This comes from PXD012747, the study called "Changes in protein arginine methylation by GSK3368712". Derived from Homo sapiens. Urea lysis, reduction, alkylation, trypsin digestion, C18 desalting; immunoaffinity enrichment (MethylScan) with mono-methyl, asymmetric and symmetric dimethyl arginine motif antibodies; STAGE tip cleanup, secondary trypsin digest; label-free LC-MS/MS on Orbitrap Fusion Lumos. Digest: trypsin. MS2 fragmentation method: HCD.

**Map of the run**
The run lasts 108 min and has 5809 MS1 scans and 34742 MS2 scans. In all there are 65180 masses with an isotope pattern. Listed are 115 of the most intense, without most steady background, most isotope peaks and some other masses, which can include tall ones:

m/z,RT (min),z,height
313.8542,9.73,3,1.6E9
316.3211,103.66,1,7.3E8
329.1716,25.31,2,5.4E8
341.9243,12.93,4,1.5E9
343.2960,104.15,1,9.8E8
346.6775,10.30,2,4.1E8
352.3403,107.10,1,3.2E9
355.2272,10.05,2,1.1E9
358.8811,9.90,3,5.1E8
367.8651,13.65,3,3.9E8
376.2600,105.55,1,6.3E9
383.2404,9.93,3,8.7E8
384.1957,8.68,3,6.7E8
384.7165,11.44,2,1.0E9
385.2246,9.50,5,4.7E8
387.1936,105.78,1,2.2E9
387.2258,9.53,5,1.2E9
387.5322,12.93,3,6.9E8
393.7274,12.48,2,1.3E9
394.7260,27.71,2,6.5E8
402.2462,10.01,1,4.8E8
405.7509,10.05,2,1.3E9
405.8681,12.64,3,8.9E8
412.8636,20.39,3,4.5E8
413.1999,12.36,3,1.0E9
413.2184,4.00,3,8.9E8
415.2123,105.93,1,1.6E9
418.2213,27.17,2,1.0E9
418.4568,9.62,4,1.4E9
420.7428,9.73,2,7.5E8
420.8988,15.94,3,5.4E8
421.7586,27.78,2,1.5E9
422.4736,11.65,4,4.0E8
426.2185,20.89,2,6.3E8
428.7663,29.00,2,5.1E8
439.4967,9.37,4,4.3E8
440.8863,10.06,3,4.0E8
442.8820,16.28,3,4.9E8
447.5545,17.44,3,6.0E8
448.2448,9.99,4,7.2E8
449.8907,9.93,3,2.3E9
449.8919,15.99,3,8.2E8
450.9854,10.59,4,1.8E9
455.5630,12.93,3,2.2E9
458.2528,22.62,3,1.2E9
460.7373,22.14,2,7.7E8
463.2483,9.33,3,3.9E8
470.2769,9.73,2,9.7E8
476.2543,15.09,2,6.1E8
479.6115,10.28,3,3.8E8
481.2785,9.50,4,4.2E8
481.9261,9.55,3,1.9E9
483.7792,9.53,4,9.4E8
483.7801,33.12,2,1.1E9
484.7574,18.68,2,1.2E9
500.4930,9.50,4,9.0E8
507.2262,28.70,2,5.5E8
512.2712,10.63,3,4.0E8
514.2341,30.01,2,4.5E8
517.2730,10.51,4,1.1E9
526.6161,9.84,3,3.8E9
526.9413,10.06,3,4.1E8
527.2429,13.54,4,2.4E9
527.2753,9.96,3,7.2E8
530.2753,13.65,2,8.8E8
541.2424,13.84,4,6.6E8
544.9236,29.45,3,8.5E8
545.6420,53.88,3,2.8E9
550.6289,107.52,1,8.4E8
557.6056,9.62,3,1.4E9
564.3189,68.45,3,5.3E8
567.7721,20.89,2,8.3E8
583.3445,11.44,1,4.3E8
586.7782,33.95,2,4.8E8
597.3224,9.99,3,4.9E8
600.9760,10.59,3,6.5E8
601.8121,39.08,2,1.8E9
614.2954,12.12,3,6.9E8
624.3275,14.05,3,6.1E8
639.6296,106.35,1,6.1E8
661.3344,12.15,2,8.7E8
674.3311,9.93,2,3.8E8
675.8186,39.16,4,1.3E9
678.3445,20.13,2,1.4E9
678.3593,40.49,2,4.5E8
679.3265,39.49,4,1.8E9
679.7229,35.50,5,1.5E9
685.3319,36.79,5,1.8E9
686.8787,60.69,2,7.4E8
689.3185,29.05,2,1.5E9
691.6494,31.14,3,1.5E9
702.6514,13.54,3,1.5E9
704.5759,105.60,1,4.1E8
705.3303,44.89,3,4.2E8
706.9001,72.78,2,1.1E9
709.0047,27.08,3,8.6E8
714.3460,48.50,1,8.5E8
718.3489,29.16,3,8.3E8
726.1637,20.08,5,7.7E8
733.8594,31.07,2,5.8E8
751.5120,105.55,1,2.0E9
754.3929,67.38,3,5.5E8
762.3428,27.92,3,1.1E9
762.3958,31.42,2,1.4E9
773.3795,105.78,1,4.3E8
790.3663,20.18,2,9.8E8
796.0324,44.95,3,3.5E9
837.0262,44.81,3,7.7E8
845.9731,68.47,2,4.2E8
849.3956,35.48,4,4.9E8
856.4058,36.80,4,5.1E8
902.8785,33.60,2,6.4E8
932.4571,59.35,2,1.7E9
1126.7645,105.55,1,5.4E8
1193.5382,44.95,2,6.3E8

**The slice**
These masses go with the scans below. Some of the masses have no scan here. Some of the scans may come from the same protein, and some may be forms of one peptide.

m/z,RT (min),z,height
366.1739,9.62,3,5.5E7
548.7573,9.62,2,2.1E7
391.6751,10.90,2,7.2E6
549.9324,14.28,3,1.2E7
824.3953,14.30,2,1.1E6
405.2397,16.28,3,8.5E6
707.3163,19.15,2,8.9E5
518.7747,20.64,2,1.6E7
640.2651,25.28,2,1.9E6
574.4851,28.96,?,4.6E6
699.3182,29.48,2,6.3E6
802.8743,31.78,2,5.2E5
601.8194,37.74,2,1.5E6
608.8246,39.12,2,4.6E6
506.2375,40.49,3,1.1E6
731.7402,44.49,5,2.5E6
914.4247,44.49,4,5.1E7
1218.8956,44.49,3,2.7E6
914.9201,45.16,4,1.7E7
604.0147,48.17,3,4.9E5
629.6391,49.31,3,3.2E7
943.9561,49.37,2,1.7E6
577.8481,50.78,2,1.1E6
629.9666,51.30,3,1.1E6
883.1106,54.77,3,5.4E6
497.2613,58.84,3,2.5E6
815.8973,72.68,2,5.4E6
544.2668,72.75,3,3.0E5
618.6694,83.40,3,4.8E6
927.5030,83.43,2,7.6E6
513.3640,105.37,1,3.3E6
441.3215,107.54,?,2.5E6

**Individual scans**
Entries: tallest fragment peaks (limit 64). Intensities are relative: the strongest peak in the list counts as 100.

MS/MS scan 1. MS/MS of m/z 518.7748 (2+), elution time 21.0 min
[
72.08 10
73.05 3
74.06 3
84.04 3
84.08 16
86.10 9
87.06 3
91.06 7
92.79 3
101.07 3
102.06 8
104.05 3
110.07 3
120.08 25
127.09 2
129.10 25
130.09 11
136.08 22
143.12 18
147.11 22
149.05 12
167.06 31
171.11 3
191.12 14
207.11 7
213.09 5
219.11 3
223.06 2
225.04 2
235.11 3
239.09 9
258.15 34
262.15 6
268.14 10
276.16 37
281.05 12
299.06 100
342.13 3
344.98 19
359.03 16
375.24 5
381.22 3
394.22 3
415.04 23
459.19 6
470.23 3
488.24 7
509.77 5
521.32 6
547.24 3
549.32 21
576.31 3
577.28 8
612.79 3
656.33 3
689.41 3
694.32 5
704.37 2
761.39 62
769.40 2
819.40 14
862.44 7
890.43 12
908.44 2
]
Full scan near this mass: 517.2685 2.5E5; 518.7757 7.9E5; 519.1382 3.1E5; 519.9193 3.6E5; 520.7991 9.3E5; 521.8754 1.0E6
Top candidate: [Gln->pyro-Glu]-QRLPAPDEK
Certainty: confident
Peak annotations: 147.11 -> y1 | 276.16 -> y2 | 488.24 -> y4 | 656.33 -> y6 | 268.14 -> b2 | 381.22 -> b3 | 549.32 -> b5 | 761.39 -> b7 | 890.43 -> b8 | 129.10 -> y1-H2O | 130.09 -> y1-NH3 | 258.15 -> y2-H2O | 84.04 -> a1 | 521.32 -> a5 | 509.77 -> prec-H2O²⁺ | 342.13 -> internal PDE | 84.08 -> Imm-K-NH3 | 86.10 -> Imm-L/I | 101.07 -> Imm-Q | 102.06 -> Imm-E

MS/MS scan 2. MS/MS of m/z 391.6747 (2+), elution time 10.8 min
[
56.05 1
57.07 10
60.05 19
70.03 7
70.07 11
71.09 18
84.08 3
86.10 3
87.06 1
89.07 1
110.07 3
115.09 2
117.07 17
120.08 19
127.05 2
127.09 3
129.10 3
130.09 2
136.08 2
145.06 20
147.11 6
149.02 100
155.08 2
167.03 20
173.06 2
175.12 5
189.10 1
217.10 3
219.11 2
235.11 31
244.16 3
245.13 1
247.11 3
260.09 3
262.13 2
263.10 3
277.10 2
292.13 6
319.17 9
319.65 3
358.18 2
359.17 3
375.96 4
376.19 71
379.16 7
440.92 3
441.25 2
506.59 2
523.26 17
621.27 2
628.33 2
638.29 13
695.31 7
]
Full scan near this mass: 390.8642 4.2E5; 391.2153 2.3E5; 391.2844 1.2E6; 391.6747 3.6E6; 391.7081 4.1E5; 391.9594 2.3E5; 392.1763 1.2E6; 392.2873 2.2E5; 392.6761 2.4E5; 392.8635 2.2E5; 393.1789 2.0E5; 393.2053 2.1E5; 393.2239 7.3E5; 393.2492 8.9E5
Top candidate: DGSFNSR
Certainty: likely
Peak annotations: 175.12 -> y1 | 376.19 -> y3 | 523.26 -> y4 | 262.13 -> y4²⁺ | 173.06 -> b2 | 260.09 -> b3 | 245.13 -> y2-NH3 | 358.18 -> y3-H2O | 359.17 -> y3-NH3 | 145.06 -> a2 | 292.13 -> internal GSF | 60.05 -> Imm-S | 87.06 -> Imm-N | 120.08 -> Imm-F

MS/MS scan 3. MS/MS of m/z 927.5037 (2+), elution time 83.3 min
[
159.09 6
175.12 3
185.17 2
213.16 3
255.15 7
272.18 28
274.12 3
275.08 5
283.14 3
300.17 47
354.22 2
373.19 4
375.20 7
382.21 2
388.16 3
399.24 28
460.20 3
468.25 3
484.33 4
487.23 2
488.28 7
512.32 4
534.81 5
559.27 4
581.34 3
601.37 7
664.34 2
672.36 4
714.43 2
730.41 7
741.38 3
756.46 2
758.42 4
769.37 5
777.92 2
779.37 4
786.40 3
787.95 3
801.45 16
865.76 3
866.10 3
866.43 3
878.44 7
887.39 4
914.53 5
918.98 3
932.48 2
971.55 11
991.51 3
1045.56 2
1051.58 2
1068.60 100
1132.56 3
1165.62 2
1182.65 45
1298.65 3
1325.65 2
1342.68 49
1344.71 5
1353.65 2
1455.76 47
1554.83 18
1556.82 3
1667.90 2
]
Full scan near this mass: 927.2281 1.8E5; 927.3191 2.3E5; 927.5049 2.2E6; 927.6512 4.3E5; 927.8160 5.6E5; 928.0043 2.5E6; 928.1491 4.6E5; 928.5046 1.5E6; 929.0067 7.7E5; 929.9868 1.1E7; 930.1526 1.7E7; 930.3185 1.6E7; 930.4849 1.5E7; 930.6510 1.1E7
Top candidate: WLVLC[Carbamidomethyl]NPGLAEIIAER
Certainty: confident
Peak annotations: 175.12 -> y1 | 375.20 -> y3 | 488.28 -> y4 | 601.37 -> y5 | 730.41 -> y6 | 801.45 -> y7 | 914.53 -> y8 | 971.55 -> y9 | 1068.60 -> y10 | 534.81 -> y10²⁺ | 1182.65 -> y11 | 1342.68 -> y12 | 1455.76 -> y13 | 1554.83 -> y14 | 777.92 -> y14²⁺ | 1667.90 -> y15 | 300.17 -> b2 | 399.24 -> b3 | 512.32 -> b4 | 672.36 -> b5 | 786.40 -> b6 | 1051.58 -> y10-NH3 | 1165.62 -> y11-NH3 | 1325.65 -> y12-NH3 | 769.37 -> b6-NH3 | 866.43 -> b7-NH3 | 272.18 -> a2 | 484.33 -> a4 | 918.98 -> prec-NH3²⁺ | 185.17 -> internal LV-CO | 213.16 -> internal LV | 274.12 -> internal LC[Carbamidomethyl] | 275.08 -> internal C[Carbamidomethyl]N | 373.19 -> internal VLC[Carbamidomethyl] | 382.21 -> internal NPGL | 388.16 -> internal LC[Carbamidomethyl]N | 487.23 -> internal VLC[Carbamidomethyl]N | 159.09 -> Imm-W

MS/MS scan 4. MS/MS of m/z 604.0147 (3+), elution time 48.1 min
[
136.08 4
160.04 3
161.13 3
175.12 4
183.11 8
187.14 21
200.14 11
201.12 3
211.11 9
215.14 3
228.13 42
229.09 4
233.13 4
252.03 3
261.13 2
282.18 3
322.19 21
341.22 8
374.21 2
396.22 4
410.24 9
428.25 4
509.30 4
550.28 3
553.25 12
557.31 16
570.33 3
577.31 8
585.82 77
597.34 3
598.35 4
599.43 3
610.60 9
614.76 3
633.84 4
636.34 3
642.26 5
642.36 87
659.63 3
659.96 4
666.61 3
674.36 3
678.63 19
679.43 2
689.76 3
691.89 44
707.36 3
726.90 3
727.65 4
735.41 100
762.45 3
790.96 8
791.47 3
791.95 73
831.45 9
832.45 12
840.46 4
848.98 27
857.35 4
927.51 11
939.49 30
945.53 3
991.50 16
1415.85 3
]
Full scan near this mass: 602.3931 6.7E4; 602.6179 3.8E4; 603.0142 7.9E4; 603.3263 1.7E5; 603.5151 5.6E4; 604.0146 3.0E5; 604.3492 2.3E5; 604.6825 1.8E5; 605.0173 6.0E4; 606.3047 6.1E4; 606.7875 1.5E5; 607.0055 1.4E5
Top candidate: INLSVLGPATR[Methyl]GSQGLGR
Certainty: confident
Peak annotations: 175.12 -> y1 | 674.36 -> y7 | 945.53 -> y9 | 557.31 -> y11²⁺ | 585.82 -> y12²⁺ | 642.36 -> y13²⁺ | 691.89 -> y14²⁺ | 735.41 -> y15²⁺ | 791.95 -> y16²⁺ | 848.98 -> y17²⁺ | 228.13 -> b2 | 341.22 -> b3 | 428.25 -> b4 | 927.51 -> y9-H2O | 577.31 -> y12-NH3²⁺ | 633.84 -> y13-NH3²⁺ | 726.90 -> y15-NH3²⁺ | 840.46 -> y17-NH3²⁺ | 211.11 -> b2-NH3 | 410.24 -> b4-H2O | 509.30 -> b5-H2O | 200.14 -> a2 | 183.11 -> internal LS-H2O | 201.12 -> internal LS

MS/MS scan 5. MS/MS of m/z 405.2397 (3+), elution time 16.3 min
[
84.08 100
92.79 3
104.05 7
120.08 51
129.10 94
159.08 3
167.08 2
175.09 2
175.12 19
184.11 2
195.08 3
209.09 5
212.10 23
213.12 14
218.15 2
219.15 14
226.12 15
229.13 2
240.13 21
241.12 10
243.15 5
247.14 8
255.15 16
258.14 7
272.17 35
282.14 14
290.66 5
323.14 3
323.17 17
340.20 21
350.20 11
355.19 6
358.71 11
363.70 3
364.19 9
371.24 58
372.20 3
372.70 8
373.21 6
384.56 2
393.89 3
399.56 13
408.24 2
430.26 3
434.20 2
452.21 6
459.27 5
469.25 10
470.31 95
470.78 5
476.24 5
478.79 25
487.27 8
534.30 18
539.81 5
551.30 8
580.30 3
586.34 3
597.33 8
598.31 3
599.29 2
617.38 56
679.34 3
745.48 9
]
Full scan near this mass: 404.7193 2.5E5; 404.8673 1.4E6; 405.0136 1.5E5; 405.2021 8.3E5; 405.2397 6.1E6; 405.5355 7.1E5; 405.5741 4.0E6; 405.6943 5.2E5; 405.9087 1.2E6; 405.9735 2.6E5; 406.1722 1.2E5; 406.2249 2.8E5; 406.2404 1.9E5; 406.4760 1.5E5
Top candidate: KEPNKFVVPR
Certainty: confident
Peak annotations: 175.12 -> y1 | 272.17 -> y2 | 371.24 -> y3 | 470.31 -> y4 | 617.38 -> y5 | 745.48 -> y6 | 430.26 -> y7²⁺ | 478.79 -> y8²⁺ | 258.14 -> b2 | 469.25 -> b4 | 597.33 -> b5 | 372.70 -> b6²⁺ | 255.15 -> y2-NH3 | 534.30 -> y9-H2O²⁺ | 240.13 -> b2-H2O | 241.12 -> b2-NH3 | 452.21 -> b4-NH3 | 226.12 -> b4-H2O²⁺ | 290.66 -> b5-NH3²⁺ | 363.70 -> b6-H2O²⁺ | 364.19 -> b6-NH3²⁺ | 399.56 -> prec-NH3³⁺ | 184.11 -> internal PN-CO | 212.10 -> internal PN | 219.15 -> internal FV-CO | 243.15 -> internal NK | 247.14 -> internal FV | 340.20 -> internal PNK | 487.27 -> internal PNKF | 586.34 -> internal PNKFV | 84.08 -> Imm-K-NH3 | 120.08 -> Imm-F

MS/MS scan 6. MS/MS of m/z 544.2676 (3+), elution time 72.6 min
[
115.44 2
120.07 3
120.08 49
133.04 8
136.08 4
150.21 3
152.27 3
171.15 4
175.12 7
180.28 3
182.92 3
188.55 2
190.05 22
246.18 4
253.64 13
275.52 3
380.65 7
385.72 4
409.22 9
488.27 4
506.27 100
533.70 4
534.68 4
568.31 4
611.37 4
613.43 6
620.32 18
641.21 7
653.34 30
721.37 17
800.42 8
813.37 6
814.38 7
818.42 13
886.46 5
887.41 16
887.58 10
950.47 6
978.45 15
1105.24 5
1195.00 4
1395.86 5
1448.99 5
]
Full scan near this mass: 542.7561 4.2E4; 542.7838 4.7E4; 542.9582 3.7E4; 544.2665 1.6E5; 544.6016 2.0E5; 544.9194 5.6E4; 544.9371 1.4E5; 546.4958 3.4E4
Top candidate: [Acetyl]-M[Oxidation]LR[Methyl]FPTC[Carbamidomethyl]FPSFR
Certainty: confident
Peak annotations: 175.12 -> y1 | 409.22 -> y3 | 506.27 -> y4 | 253.64 -> y4²⁺ | 653.34 -> y5 | 813.37 -> y6 | 721.37 -> y11²⁺ | 190.05 -> b1 | 620.32 -> b4 | 818.42 -> b6 | 978.45 -> b7 | 488.27 -> y4-H2O | 800.42 -> b6-H2O | 120.08 -> Imm-F | 133.04 -> Imm-C(cam)

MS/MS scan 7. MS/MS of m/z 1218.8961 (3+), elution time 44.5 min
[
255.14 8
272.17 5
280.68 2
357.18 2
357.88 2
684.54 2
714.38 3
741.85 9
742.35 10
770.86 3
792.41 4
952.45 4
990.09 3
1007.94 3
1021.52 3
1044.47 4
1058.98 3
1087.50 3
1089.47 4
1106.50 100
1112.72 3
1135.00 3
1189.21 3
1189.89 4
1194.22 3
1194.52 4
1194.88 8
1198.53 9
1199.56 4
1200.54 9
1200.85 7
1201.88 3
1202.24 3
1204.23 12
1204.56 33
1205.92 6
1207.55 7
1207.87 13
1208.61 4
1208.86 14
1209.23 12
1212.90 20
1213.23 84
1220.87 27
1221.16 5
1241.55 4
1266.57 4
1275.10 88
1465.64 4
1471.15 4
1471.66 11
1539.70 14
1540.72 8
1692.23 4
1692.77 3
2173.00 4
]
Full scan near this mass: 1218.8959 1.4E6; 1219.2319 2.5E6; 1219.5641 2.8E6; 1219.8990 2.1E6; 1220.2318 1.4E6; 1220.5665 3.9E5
Top candidate: GPANGFR[Methyl]GGYDGYRPSFSNTPNSGYTQSQFSAPR
Certainty: probable
Peak annotations: 272.17 -> y2 | 792.41 -> y7 | 1021.52 -> y9 | 1539.70 -> y14 | 2173.00 -> y20 | 1275.10 -> y23²⁺ | 1471.15 -> y27²⁺ | 714.38 -> b7 | 1106.50 -> b11 | 741.85 -> b14²⁺ | 1007.94 -> b19²⁺ | 1207.55 -> b23²⁺ | 1692.23 -> b32²⁺ | 255.14 -> y2-NH3 | 1266.57 -> y23-NH3²⁺ | 1089.47 -> b11-NH3 | 1465.64 -> b14-NH3 | 1198.53 -> b23-H2O²⁺ | 1212.90 -> prec-H2O³⁺ | 1213.23 -> prec-NH3³⁺ | 742.35 -> b14²⁺ M+1 | 1471.66 -> y27²⁺ M+1

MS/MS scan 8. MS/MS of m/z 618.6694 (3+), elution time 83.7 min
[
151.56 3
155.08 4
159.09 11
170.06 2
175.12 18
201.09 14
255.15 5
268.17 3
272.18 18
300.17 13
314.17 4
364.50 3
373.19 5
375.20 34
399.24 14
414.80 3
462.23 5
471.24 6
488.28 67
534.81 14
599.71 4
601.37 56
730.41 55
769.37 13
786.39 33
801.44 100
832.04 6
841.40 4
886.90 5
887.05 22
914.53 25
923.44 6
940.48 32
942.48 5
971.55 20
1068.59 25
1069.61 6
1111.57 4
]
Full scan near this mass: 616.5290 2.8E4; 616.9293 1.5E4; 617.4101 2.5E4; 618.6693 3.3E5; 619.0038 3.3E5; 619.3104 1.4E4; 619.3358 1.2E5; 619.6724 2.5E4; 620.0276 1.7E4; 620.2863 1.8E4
The same neutral mass as scan 3, at another charge and at about the same time. Shared peaks include that scan's y4, y5, y6, y7, y8, y9, y10 and y10²⁺.
Top candidate: WLVLC[Carbamidomethyl]NPGLAEIIAER
Certainty: confident
Peak annotations: 175.12 -> y1 | 375.20 -> y3 | 488.28 -> y4 | 601.37 -> y5 | 730.41 -> y6 | 801.44 -> y7 | 914.53 -> y8 | 971.55 -> y9 | 1068.59 -> y10 | 534.81 -> y10²⁺ | 300.17 -> b2 | 399.24 -> b3 | 786.39 -> b6 | 940.48 -> b8 | 769.37 -> b6-NH3 | 923.44 -> b8-NH3 | 272.18 -> a2 | 155.08 -> internal PG | 201.09 -> internal AE | 268.17 -> internal PGL | 314.17 -> internal LAE | 373.19 -> internal VLC[Carbamidomethyl] | 159.09 -> Imm-W

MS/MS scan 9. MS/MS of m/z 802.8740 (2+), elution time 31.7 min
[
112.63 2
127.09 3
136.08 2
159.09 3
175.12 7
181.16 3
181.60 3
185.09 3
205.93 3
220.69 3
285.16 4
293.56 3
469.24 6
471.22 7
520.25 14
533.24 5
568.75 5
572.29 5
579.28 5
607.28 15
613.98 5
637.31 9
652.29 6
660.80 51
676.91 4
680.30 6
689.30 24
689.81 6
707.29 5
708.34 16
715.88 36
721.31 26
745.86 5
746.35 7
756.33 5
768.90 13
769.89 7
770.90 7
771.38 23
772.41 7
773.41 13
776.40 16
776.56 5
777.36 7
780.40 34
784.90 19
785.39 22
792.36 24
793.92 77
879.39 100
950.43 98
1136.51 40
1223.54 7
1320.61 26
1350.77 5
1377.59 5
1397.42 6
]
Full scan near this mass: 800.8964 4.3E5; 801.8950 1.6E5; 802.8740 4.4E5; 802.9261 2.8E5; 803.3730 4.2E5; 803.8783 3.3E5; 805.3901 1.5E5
Top candidate: GGLGPSWASANSGSGGSR
Certainty: confident
Peak annotations: 175.12 -> y1 | 520.25 -> y6 | 607.28 -> y7 | 721.31 -> y8 | 792.36 -> y9 | 879.39 -> y10 | 950.43 -> y11 | 1136.51 -> y12 | 1223.54 -> y13 | 1320.61 -> y14 | 660.80 -> y14²⁺ | 1377.59 -> y15 | 689.30 -> y15²⁺ | 745.86 -> y16²⁺ | 285.16 -> b4 | 469.24 -> b6 | 652.29 -> y14-NH3²⁺ | 680.30 -> y15-H2O²⁺ | 637.31 -> b7-H2O | 708.34 -> b8-H2O | 185.09 -> internal PS | 159.09 -> Imm-W

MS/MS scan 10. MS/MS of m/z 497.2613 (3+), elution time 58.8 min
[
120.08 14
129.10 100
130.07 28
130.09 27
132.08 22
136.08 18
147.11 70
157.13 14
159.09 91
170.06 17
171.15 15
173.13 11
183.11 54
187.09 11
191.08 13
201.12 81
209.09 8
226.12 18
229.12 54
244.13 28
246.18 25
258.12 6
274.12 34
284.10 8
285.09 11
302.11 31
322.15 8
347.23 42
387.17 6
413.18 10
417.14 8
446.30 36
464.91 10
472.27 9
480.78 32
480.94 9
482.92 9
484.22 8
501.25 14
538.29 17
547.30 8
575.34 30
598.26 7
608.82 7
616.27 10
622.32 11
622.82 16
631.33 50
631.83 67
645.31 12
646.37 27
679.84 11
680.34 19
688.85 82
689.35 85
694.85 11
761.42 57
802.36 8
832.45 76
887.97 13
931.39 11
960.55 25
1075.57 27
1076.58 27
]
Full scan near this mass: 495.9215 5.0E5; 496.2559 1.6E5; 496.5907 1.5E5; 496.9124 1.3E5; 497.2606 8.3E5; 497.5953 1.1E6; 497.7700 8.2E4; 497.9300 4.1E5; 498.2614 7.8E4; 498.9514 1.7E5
Top candidate: LDWDKAWEVTVK
Certainty: confident
Peak annotations: 147.11 -> y1 | 246.18 -> y2 | 347.23 -> y3 | 446.30 -> y4 | 575.34 -> y5 | 761.42 -> y6 | 832.45 -> y7 | 960.55 -> y8 | 480.78 -> y8²⁺ | 1075.57 -> y9 | 538.29 -> y9²⁺ | 631.33 -> y10²⁺ | 688.85 -> y11²⁺ | 229.12 -> b2 | 129.10 -> y1-H2O | 130.09 -> y1-NH3 | 472.27 -> y8-NH3²⁺ | 622.32 -> y10-H2O²⁺ | 622.82 -> y10-NH3²⁺ | 679.84 -> y11-H2O²⁺ | 680.34 -> y11-NH3²⁺ | 201.12 -> a2 | 244.13 -> internal DK | 258.12 -> internal AW | 274.12 -> internal DW-CO | 302.11 -> internal DW | 417.14 -> internal DWD | 501.25 -> internal WDKA | 159.09 -> Imm-W | 631.83 -> y10²⁺ M+1 | 689.35 -> y11²⁺ M+1 | 1076.58 -> y9 M+1

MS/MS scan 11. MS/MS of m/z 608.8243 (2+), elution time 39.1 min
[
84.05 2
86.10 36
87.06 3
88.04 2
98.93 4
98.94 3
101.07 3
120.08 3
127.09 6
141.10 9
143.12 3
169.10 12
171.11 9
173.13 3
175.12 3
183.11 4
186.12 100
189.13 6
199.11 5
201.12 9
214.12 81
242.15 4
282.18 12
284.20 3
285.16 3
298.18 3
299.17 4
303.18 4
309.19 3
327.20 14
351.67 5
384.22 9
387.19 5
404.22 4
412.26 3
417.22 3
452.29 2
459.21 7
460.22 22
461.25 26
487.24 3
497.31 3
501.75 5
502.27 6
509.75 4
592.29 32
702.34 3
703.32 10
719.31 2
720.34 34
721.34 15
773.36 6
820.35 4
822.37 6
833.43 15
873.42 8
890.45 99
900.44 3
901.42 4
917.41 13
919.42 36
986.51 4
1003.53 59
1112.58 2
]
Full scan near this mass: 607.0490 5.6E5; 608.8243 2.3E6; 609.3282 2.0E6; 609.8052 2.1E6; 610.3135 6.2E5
Top candidate: NVIGLQMGTNR[Methyl]
Certainty: confident
Peak annotations: 189.13 -> y1 | 303.18 -> y2 | 404.22 -> y3 | 461.25 -> y4 | 592.29 -> y5 | 720.34 -> y6 | 833.43 -> y7 | 417.22 -> y7²⁺ | 890.45 -> y8 | 1003.53 -> y9 | 502.27 -> y9²⁺ | 214.12 -> b2 | 327.20 -> b3 | 384.22 -> b4 | 497.31 -> b5 | 702.34 -> y6-H2O | 703.32 -> y6-NH3 | 351.67 -> y6-H2O²⁺ | 873.42 -> y8-NH3 | 986.51 -> y9-NH3 | 309.19 -> b3-H2O | 87.06 -> a1 | 186.12 -> a2 | 143.12 -> internal IG-CO | 171.11 -> internal IG | 242.15 -> internal LQ | 284.20 -> internal IGL | 299.17 -> internal GLQ | 412.26 -> internal IGLQ | 84.05 -> Imm-Q-NH3 | 86.10 -> Imm-L/I | 101.07 -> Imm-Q

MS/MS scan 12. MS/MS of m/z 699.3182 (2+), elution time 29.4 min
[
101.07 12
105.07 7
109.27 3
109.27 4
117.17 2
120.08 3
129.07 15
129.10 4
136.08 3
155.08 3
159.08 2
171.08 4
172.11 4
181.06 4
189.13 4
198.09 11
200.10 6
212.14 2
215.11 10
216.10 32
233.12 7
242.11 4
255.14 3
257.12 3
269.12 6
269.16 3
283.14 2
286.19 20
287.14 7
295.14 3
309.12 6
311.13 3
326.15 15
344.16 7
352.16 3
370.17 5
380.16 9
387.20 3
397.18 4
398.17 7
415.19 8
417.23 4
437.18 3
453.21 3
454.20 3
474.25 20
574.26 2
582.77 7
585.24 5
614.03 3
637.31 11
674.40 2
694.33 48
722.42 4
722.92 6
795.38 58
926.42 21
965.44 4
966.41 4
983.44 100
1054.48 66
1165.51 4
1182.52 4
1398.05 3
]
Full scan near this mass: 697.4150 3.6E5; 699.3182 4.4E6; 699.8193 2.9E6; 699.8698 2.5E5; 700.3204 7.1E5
Top candidate: GASQAGMTGYGMPR[Methyl]
Certainty: confident
Peak annotations: 189.13 -> y1 | 286.19 -> y2 | 417.23 -> y3 | 474.25 -> y4 | 637.31 -> y5 | 694.33 -> y6 | 795.38 -> y7 | 926.42 -> y8 | 983.44 -> y9 | 1054.48 -> y10 | 129.07 -> b2 | 216.10 -> b3 | 344.16 -> b4 | 415.19 -> b5 | 172.11 -> y1-NH3 | 269.16 -> y2-NH3 | 965.44 -> y9-H2O | 966.41 -> y9-NH3 | 1165.51 -> y11-NH3 | 582.77 -> y11-H2O²⁺ | 198.09 -> b3-H2O | 326.15 -> b4-H2O | 397.18 -> b5-H2O | 398.17 -> b5-NH3 | 454.20 -> b6-H2O | 585.24 -> b7-H2O | 101.07 -> a2 | 387.20 -> a5 | 159.08 -> internal AS | 200.10 -> internal QA | 257.12 -> internal QAG | 269.12 -> internal ASQ-H2O | 287.14 -> internal ASQ | 136.08 -> Imm-Y

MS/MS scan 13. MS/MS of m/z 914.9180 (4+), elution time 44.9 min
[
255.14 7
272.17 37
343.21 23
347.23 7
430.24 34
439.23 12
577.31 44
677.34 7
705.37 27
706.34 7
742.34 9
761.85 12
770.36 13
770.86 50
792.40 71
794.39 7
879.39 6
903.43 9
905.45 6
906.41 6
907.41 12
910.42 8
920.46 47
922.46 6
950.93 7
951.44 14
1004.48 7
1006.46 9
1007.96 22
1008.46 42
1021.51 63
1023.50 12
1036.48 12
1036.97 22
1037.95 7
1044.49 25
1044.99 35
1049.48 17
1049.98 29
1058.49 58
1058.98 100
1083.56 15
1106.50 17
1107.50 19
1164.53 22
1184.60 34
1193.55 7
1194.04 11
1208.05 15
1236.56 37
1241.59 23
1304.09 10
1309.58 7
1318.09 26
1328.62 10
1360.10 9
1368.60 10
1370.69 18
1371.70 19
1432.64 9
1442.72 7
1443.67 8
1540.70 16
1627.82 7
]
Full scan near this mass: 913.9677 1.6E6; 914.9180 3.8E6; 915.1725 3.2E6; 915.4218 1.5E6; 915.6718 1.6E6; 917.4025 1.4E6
Top candidate: GPANGFRGGYDGYRP[Oxidation]SFSNTPNSGYTQSQFSAPR
Certainty: unlikely
Alternative assignments: GP[Oxidation]ANGFRGGYDGYRPSFSNTPNSGYTQSQFSAPR (unlikely)
Peak annotations under the best match: 272.17 -> y2 | 343.21 -> y3 | 430.24 -> y4 | 577.31 -> y5 | 705.37 -> y6 | 792.40 -> y7 | 920.46 -> y8 | 1021.51 -> y9 | 1241.59 -> y11 | 1328.62 -> y12 | 770.36 -> y14²⁺ | 1106.50 -> y30³⁺ | 879.39 -> b25³⁺ | 255.14 -> y2-NH3 | 903.43 -> y8-NH3 | 1004.48 -> y9-NH3 | 761.85 -> y14-NH3²⁺ | 1164.53 -> y21-NH3²⁺ | 1309.58 -> b25-H2O²⁺ | 1360.10 -> b26-H2O²⁺ | 910.42 -> prec-H2O⁴⁺

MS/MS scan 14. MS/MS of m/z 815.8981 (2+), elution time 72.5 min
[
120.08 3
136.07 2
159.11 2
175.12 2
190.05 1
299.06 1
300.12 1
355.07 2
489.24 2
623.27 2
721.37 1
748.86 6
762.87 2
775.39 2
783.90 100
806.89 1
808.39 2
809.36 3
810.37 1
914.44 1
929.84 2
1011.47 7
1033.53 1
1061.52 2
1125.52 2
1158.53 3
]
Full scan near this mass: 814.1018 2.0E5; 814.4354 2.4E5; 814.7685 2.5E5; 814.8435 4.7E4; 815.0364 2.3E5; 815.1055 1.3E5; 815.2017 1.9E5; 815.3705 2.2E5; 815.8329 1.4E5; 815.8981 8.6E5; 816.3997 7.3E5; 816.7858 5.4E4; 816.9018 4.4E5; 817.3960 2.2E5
Same neutral mass as scan 6, at another charge and at about the same time. The peaks in common include scan 6's b1, y1 and y11²⁺.
Top candidate: [Acetyl]-M[Oxidation]LR[Methyl]FPTC[Carbamidomethyl]FPSFR
Certainty: probable
Peak annotations: 175.12 -> y1 | 1011.47 -> y8 | 1158.53 -> y9 | 721.37 -> y11²⁺ | 190.05 -> b1 | 1125.52 -> b8 | 489.24 -> y4-NH3 | 1061.52 -> b8-CH4SO | 783.90 -> prec-CH4SO²⁺ | 806.89 -> prec-H2O²⁺ | 120.08 -> Imm-F

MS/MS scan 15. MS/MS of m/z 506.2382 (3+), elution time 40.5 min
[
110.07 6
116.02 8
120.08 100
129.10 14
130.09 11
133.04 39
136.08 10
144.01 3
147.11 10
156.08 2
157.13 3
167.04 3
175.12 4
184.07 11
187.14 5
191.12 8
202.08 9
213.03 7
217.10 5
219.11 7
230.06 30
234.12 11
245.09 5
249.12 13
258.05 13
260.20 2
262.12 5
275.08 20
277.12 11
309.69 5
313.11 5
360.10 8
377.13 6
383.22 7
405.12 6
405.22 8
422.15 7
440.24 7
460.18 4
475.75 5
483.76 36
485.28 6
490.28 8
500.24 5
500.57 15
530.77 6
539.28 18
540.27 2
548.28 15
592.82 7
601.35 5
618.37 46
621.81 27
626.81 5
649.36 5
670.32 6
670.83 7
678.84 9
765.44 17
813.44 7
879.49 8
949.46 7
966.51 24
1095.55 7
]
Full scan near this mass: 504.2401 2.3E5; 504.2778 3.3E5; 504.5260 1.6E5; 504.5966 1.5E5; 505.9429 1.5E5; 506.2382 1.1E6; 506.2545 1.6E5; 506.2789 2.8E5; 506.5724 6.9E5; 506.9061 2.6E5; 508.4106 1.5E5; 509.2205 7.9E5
Top candidate: C[Carbamidomethyl]NFESNFPR[Methyl]GFK
Certainty: confident
Peak annotations: 147.11 -> y1 | 618.37 -> y5 | 309.69 -> y5²⁺ | 765.44 -> y6 | 383.22 -> y6²⁺ | 879.49 -> y7 | 440.24 -> y7²⁺ | 966.51 -> y8 | 483.76 -> y8²⁺ | 1095.55 -> y9 | 548.28 -> y9²⁺ | 621.81 -> y10²⁺ | 678.84 -> y11²⁺ | 275.08 -> b2 | 422.15 -> b3 | 129.10 -> y1-H2O | 130.09 -> y1-NH3 | 601.35 -> y5-NH3 | 539.28 -> y9-H2O²⁺ | 670.32 -> y11-NH3²⁺ | 258.05 -> b2-NH3 | 405.12 -> b3-NH3 | 133.04 -> a1 | 500.24 -> prec-H2O³⁺ | 500.57 -> prec-NH3³⁺ | 184.07 -> internal SN-H2O | 202.08 -> internal SN | 234.12 -> internal NF-CO | 249.12 -> internal FE-CO | 262.12 -> internal NF | 277.12 -> internal FE | 120.08 -> Imm-F | 670.83 -> y11-NH3²⁺ M+1

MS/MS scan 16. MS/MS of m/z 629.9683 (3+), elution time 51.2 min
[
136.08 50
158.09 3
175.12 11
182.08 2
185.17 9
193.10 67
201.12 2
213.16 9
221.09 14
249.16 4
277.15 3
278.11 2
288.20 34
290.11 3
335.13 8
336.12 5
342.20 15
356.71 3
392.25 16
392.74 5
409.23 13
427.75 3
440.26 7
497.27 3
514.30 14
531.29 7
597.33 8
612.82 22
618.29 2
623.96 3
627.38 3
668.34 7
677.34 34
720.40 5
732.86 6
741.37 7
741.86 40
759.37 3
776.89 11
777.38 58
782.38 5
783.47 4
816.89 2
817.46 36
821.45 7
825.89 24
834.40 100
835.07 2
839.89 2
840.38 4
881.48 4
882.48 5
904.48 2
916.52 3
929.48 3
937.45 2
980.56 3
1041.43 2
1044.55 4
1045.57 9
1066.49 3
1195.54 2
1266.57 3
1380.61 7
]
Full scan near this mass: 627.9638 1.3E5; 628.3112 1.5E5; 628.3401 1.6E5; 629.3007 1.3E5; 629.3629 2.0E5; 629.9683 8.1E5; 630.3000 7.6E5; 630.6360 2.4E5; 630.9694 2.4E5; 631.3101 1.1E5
Top candidate: GYNAQ[Deamidated]EYYDRIPELR
Certainty: probable
Peak annotations: 175.12 -> y1 | 288.20 -> y2 | 514.30 -> y4 | 627.38 -> y5 | 392.25 -> y6²⁺ | 531.29 -> y8²⁺ | 612.82 -> y9²⁺ | 677.34 -> y10²⁺ | 741.86 -> y11²⁺ | 777.38 -> y12²⁺ | 834.40 -> y13²⁺ | 221.09 -> b2 | 335.13 -> b3 | 158.09 -> y1-NH3 | 497.27 -> y4-NH3 | 881.48 -> y7-NH3 | 1044.55 -> y8-NH3 | 668.34 -> y10-H2O²⁺ | 732.86 -> y11-H2O²⁺ | 825.89 -> y13-NH3²⁺ | 193.10 -> a2 | 623.96 -> prec-H2O³⁺ | 278.11 -> internal YN | 136.08 -> Imm-Y

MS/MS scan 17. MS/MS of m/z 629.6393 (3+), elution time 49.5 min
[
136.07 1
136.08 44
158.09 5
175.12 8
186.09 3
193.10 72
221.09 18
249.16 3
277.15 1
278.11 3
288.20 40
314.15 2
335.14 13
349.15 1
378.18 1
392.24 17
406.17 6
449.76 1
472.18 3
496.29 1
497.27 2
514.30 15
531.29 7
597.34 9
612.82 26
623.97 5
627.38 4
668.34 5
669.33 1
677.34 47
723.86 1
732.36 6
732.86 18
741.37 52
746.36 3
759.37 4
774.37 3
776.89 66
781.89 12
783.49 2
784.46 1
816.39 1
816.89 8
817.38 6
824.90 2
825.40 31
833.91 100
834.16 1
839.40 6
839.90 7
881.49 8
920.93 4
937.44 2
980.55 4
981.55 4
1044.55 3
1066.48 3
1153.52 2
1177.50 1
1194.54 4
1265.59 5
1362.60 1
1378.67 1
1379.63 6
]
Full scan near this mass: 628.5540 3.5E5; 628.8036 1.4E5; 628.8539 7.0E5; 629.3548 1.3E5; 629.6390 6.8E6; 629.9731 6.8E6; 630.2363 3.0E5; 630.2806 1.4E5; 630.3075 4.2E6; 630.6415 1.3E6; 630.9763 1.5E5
Against scan 16, the neutral mass is about 0.99 Da lighter. Shared peaks include that scan's y1, y2, y4, y5, y6²⁺, y8²⁺, y9²⁺ and y10²⁺. Moved by the same mass, divided by the ion's charge: scan 16's y11²⁺ to 741.37, y12²⁺ to 776.89, y13²⁺ to 833.91.
Top candidate: GYNAQEYYDRIPELR
Certainty: confident
Peak annotations: 175.12 -> y1 | 288.20 -> y2 | 514.30 -> y4 | 627.38 -> y5 | 783.49 -> y6 | 392.24 -> y6²⁺ | 449.76 -> y7²⁺ | 531.29 -> y8²⁺ | 612.82 -> y9²⁺ | 677.34 -> y10²⁺ | 741.37 -> y11²⁺ | 776.89 -> y12²⁺ | 833.91 -> y13²⁺ | 221.09 -> b2 | 335.14 -> b3 | 406.17 -> b4 | 158.09 -> y1-NH3 | 496.29 -> y4-H2O | 497.27 -> y4-NH3 | 881.49 -> y7-NH3 | 1044.55 -> y8-NH3 | 668.34 -> y10-H2O²⁺ | 732.36 -> y11-H2O²⁺ | 732.86 -> y11-NH3²⁺ | 824.90 -> y13-H2O²⁺ | 825.40 -> y13-NH3²⁺ | 193.10 -> a2 | 378.18 -> a4 | 623.97 -> prec-NH3³⁺ | 186.09 -> internal NA | 278.11 -> internal YN | 314.15 -> internal NAQ | 349.15 -> internal YNA | 136.08 -> Imm-Y

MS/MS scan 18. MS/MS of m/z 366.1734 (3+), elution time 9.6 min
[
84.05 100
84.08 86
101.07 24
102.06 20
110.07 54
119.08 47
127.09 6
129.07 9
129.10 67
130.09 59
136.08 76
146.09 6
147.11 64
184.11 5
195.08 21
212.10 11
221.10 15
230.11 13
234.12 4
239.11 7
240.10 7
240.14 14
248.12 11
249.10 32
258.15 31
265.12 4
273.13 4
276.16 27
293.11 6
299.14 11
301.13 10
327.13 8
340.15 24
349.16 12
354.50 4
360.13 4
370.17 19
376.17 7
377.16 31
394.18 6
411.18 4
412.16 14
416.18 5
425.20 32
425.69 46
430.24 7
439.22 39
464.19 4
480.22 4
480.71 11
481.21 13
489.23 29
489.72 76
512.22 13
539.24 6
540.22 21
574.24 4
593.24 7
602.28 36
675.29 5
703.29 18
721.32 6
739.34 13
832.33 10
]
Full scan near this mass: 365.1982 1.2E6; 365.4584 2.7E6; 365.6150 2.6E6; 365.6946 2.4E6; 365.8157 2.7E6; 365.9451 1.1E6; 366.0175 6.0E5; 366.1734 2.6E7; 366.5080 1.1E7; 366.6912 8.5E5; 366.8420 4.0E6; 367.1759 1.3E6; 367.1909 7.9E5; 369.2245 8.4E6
Top candidate: TQQHYYEK
Certainty: confident
Peak annotations: 147.11 -> y1 | 276.16 -> y2 | 439.22 -> y3 | 602.28 -> y4 | 739.34 -> y5 | 370.17 -> y5²⁺ | 230.11 -> b2 | 411.18 -> b6²⁺ | 129.10 -> y1-H2O | 130.09 -> y1-NH3 | 258.15 -> y2-H2O | 425.20 -> y6-H2O²⁺ | 425.69 -> y6-NH3²⁺ | 489.23 -> y7-H2O²⁺ | 489.72 -> y7-NH3²⁺ | 212.10 -> b2-H2O | 239.11 -> b4-H2O²⁺ | 265.12 -> internal YE-CO | 273.13 -> internal HY-CO | 293.11 -> internal YE | 299.14 -> internal YY-CO | 301.13 -> internal HY | 327.13 -> internal YY | 394.18 -> internal QQH | 464.19 -> internal HYY | 593.24 -> internal HYYE | 84.05 -> Imm-E-H2O | 84.08 -> Imm-K-NH3 | 101.07 -> Imm-Q | 102.06 -> Imm-E | 110.07 -> Imm-H | 136.08 -> Imm-Y

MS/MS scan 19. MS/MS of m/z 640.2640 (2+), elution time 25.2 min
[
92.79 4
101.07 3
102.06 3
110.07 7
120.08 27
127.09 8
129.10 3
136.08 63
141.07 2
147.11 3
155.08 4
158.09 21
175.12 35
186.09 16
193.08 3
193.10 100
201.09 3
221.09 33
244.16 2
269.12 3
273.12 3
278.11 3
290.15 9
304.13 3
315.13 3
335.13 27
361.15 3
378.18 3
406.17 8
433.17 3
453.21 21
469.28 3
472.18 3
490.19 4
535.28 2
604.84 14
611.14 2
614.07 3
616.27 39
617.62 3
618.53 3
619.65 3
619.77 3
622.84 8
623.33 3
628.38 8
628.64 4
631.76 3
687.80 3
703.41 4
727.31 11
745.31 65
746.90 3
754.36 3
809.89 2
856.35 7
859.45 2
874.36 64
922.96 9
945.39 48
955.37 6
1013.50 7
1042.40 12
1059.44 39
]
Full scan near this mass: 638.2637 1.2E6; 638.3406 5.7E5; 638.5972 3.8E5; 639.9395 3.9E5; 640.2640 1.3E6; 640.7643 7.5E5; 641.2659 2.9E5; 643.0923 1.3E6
Against scan 16, the neutral mass is about 608.37 Da lighter. Shared peaks include scan 16's b2, b3 and y1.
Top candidate: GYNAQ[Deamidated]EYYDR
Certainty: confident
Peak annotations: 175.12 -> y1 | 290.15 -> y2 | 453.21 -> y3 | 616.27 -> y4 | 745.31 -> y5 | 874.36 -> y6 | 945.39 -> y7 | 1059.44 -> y8 | 221.09 -> b2 | 335.13 -> b3 | 406.17 -> b4 | 158.09 -> y1-NH3 | 273.12 -> y2-NH3 | 727.31 -> y5-H2O | 856.35 -> y6-H2O | 1042.40 -> y8-NH3 | 193.10 -> a2 | 378.18 -> a4 | 186.09 -> internal NA | 201.09 -> internal AQ[Deamidated] | 278.11 -> internal YN | 315.13 -> internal NAQ[Deamidated] | 102.06 -> Imm-E | 136.08 -> Imm-Y

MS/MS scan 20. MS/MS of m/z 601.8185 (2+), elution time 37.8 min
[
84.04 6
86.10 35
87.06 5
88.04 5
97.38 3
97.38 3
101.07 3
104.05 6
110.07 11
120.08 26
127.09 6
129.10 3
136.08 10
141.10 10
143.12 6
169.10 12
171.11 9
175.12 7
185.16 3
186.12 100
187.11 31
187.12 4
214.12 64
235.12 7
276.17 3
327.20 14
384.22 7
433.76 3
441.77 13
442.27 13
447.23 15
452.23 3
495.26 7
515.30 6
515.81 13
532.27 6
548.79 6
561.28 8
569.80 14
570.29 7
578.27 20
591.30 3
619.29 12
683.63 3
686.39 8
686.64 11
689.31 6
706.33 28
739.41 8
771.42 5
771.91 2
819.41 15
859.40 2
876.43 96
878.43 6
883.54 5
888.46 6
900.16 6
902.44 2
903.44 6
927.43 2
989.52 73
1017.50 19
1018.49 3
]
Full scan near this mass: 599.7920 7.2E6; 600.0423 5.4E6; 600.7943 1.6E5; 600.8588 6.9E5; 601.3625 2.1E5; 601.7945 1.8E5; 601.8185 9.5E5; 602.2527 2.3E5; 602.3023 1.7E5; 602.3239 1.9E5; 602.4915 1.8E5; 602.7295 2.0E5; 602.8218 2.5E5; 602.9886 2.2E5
Compared with scan 11, the neutral mass is about 14.01 Da lighter. Recurring here: scan 11's b2, b3 and b4. Shifted by that mass: that scan's y1 to 175.12, y4 to 447.23, y5 to 578.27, y6 to 706.33, y7 to 819.41.
Top candidate: NVIGLQMGTNR
Certainty: confident
Peak annotations: 175.12 -> y1 | 447.23 -> y4 | 578.27 -> y5 | 706.33 -> y6 | 819.41 -> y7 | 876.43 -> y8 | 989.52 -> y9 | 495.26 -> y9²⁺ | 214.12 -> b2 | 327.20 -> b3 | 384.22 -> b4 | 689.31 -> y6-NH3 | 87.06 -> a1 | 186.12 -> a2 | 143.12 -> internal IG-CO | 171.11 -> internal IG | 84.04 -> Imm-Q-NH3 | 86.10 -> Imm-L/I | 101.07 -> Imm-Q | 104.05 -> Imm-M

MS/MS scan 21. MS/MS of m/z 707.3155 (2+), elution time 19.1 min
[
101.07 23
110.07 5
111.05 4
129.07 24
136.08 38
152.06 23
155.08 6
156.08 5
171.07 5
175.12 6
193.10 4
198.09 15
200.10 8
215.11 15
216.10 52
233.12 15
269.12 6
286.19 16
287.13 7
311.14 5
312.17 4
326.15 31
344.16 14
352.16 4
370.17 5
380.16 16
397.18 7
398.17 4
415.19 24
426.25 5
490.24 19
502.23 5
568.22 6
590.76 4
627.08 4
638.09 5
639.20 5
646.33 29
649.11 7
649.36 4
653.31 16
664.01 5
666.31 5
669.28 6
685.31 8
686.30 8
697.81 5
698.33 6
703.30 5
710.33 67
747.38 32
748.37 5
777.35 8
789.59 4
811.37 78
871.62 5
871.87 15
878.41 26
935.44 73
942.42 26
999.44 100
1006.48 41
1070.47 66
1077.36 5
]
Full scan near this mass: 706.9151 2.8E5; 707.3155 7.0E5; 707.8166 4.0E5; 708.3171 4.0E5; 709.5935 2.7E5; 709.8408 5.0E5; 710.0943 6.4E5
Relative to scan 12, the neutral mass is about 15.99 Da heavier. The peaks in common include scan 12's b2, b3, b4, b5 and y2. Moved by the same mass: that scan's y4 to 490.24, y5 to 653.31, y6 to 710.33, y7 to 811.37, y8 to 942.42.
Top candidate: GASQAGMTGYGM[Oxidation]PR[Methyl]
Certainty: confident
Peak annotations: 286.19 -> y2 | 490.24 -> y4 | 653.31 -> y5 | 710.33 -> y6 | 811.37 -> y7 | 942.42 -> y8 | 999.44 -> y9 | 1070.47 -> y10 | 129.07 -> b2 | 216.10 -> b3 | 344.16 -> b4 | 415.19 -> b5 | 426.25 -> y4-CH4SO | 646.33 -> y6-CH4SO | 747.38 -> y7-CH4SO | 878.41 -> y8-CH4SO | 935.44 -> y9-CH4SO | 1006.48 -> y10-CH4SO | 590.76 -> y11-H2O²⁺ | 198.09 -> b3-H2O | 326.15 -> b4-H2O | 397.18 -> b5-H2O | 398.17 -> b5-NH3 | 686.30 -> b8-H2O | 101.07 -> a2 | 200.10 -> internal QA | 269.12 -> internal ASQ-H2O | 287.13 -> internal ASQ | 136.08 -> Imm-Y

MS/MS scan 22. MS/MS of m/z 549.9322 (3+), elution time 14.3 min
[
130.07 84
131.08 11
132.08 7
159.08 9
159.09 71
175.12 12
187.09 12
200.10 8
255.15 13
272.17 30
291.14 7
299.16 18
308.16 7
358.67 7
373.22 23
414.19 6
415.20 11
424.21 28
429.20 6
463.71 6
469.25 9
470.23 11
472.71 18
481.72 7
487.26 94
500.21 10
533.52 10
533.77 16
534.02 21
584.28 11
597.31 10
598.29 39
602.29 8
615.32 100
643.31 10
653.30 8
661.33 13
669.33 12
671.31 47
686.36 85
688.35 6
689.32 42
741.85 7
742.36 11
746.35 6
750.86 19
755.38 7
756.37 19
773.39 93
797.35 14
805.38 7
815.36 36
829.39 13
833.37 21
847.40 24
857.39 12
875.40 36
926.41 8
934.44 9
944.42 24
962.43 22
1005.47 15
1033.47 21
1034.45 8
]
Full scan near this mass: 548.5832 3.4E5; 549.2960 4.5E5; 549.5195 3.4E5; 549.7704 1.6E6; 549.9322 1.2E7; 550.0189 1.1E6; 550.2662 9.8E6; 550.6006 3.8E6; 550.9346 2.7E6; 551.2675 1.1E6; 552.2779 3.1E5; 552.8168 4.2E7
Top candidate: EGTR[Methyl]GSSWSAQNTPR
Certainty: confident
Peak annotations: 175.12 -> y1 | 272.17 -> y2 | 373.22 -> y3 | 487.26 -> y4 | 615.32 -> y5 | 308.16 -> y5²⁺ | 686.36 -> y6 | 773.39 -> y7 | 602.29 -> b6 | 689.32 -> b7 | 875.40 -> b8 | 962.43 -> b9 | 481.72 -> b9²⁺ | 1033.47 -> b10 | 255.15 -> y2-NH3 | 469.25 -> y4-H2O | 470.23 -> y4-NH3 | 597.31 -> y5-H2O | 598.29 -> y5-NH3 | 299.16 -> y5-H2O²⁺ | 669.33 -> y6-NH3 | 755.38 -> y7-H2O | 756.37 -> y7-NH3 | 584.28 -> b6-H2O | 671.31 -> b7-H2O | 857.39 -> b8-H2O | 429.20 -> b8-H2O²⁺ | 944.42 -> b9-H2O | 472.71 -> b9-H2O²⁺ | 159.08 -> a2 | 661.33 -> a7 | 847.40 -> a8 | 934.44 -> a9 | 1005.47 -> a10 | 200.10 -> internal AQ | 159.09 -> Imm-W

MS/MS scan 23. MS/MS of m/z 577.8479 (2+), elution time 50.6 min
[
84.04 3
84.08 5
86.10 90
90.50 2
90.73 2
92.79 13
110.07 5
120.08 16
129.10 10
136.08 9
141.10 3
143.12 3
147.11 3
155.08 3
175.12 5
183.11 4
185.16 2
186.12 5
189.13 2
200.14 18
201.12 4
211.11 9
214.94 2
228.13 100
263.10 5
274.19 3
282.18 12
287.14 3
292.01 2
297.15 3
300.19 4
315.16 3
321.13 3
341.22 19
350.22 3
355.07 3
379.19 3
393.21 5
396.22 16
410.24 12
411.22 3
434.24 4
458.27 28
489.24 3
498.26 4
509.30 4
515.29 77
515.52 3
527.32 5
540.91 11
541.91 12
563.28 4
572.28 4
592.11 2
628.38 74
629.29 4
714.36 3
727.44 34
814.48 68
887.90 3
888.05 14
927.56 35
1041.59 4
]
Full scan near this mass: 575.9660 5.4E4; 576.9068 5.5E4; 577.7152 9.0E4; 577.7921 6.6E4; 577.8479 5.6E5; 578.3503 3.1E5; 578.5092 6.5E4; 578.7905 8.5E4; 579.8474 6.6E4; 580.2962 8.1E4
Top candidate: INLSVLGPATR[Methyl]
Certainty: confident
Peak annotations: 189.13 -> y1 | 458.27 -> y4 | 515.29 -> y5 | 628.38 -> y6 | 727.44 -> y7 | 814.48 -> y8 | 927.56 -> y9 | 228.13 -> b2 | 341.22 -> b3 | 527.32 -> b5 | 498.26 -> y5-NH3 | 211.11 -> b2-NH3 | 410.24 -> b4-H2O | 411.22 -> b4-NH3 | 509.30 -> b5-H2O | 200.14 -> a2 | 155.08 -> internal GP | 183.11 -> internal LS-H2O | 201.12 -> internal LS | 282.18 -> internal LSV-H2O | 297.15 -> internal NLS-H2O | 300.19 -> internal LSV | 315.16 -> internal NLS | 86.10 -> Imm-L/I

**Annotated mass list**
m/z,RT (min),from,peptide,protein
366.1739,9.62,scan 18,TQQHYYEK,"PYGM of Oryctolagus cuniculus, a contaminant"
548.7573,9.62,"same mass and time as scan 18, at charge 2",TQQHYYEK,"PYGM of Oryctolagus cuniculus, a contaminant"
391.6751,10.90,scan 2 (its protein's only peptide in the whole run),DGSFNSR (uncertain),"SLFN13, if the peptide is right (rests on one peptide)"
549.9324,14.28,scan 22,EGTR[Methyl]GSSWSAQNTPR,VIRMA
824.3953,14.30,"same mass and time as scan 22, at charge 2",EGTR[Methyl]GSSWSAQNTPR,VIRMA
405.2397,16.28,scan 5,KEPNKFVVPR,"PYGM of Oryctolagus cuniculus, a contaminant"
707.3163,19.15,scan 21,GASQAGMTGYGM[Oxidation]PR[Methyl],TAGLN2 (or a close relative)
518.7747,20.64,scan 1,[Gln->pyro-Glu]-QRLPAPDEK,"PYGM of Oryctolagus cuniculus, a contaminant"
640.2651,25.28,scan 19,GYNAQ[Deamidated]EYYDR,"PYGM of Oryctolagus cuniculus, a contaminant"
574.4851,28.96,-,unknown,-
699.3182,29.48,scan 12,GASQAGMTGYGMPR[Methyl],TAGLN2 (or a close relative)
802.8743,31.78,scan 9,GGLGPSWASANSGSGGSR,VIRMA
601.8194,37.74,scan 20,NVIGLQMGTNR,TAGLN2
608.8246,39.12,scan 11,NVIGLQMGTNR[Methyl],TAGLN2
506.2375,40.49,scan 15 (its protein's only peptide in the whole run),C[Carbamidomethyl]NFESNFPR[Methyl]GFK,CHAMP1 (rests on one peptide)
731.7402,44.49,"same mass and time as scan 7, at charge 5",GPANGFR[Methyl]GGYDGYRPSFSNTPNSGYTQSQFSAPR,CAPRIN1
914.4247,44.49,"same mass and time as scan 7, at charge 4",GPANGFR[Methyl]GGYDGYRPSFSNTPNSGYTQSQFSAPR,CAPRIN1
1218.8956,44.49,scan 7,GPANGFR[Methyl]GGYDGYRPSFSNTPNSGYTQSQFSAPR,CAPRIN1
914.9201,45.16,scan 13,GPANGFRGGYDGYRP[Oxidation]SFSNTPNSGYTQSQFSAPR (only a guess),"CAPRIN1, if the peptide is right"
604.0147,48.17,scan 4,INLSVLGPATR[Methyl]GSQGLGR,DHX34
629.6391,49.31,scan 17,GYNAQEYYDRIPELR,"PYGM of Oryctolagus cuniculus, a contaminant"
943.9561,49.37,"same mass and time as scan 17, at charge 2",GYNAQEYYDRIPELR,"PYGM of Oryctolagus cuniculus, a contaminant"
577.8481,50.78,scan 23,INLSVLGPATR[Methyl],DHX34
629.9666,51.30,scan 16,GYNAQ[Deamidated]EYYDRIPELR,"PYGM of Oryctolagus cuniculus, a contaminant"
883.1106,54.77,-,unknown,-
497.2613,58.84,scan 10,LDWDKAWEVTVK,"PYGM of Oryctolagus cuniculus, a contaminant"
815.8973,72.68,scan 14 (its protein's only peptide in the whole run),[Acetyl]-M[Oxidation]LR[Methyl]FPTC[Carbamidomethyl]FPSFR,ANAPC4 (rests on one peptide)
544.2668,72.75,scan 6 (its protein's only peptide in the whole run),[Acetyl]-M[Oxidation]LR[Methyl]FPTC[Carbamidomethyl]FPSFR,ANAPC4 (rests on one peptide)
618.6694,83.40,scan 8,WLVLC[Carbamidomethyl]NPGLAEIIAER,"PYGM of Oryctolagus cuniculus, a contaminant"
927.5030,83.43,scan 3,WLVLC[Carbamidomethyl]NPGLAEIIAER,"PYGM of Oryctolagus cuniculus, a contaminant"
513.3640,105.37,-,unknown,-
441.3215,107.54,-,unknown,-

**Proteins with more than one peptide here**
- Scans 1, 3, 5, 8, 10, 16, 17, 18 and 19: 7 peptides of Glycogen phosphorylase, muscle form (PYGM, P00489, Oryctolagus cuniculus), a common contaminant. These scans cover residues 71-78, 360-371, 492-507, 593-602, 726-740 and 833-841 of its 843 residues.
- Scans 4 and 23: 2 peptides of Probable ATP-dependent RNA helicase DHX34 (DHX34, Q14147). These scans cover residues 106-123 of its 1143 residues.
- Scans 9 and 22: 2 peptides of Protein virilizer homolog (VIRMA, Q69YN4). These scans cover residues 1720-1734 and 1776-1793 of its 1812 residues.
- Scans 11, 12, 20 and 21: 2 peptides of Transgelin-2 (TAGLN2, P37802). These scans cover residues 172-196 of its 199 residues. 1 of the peptides could also come from a close relative.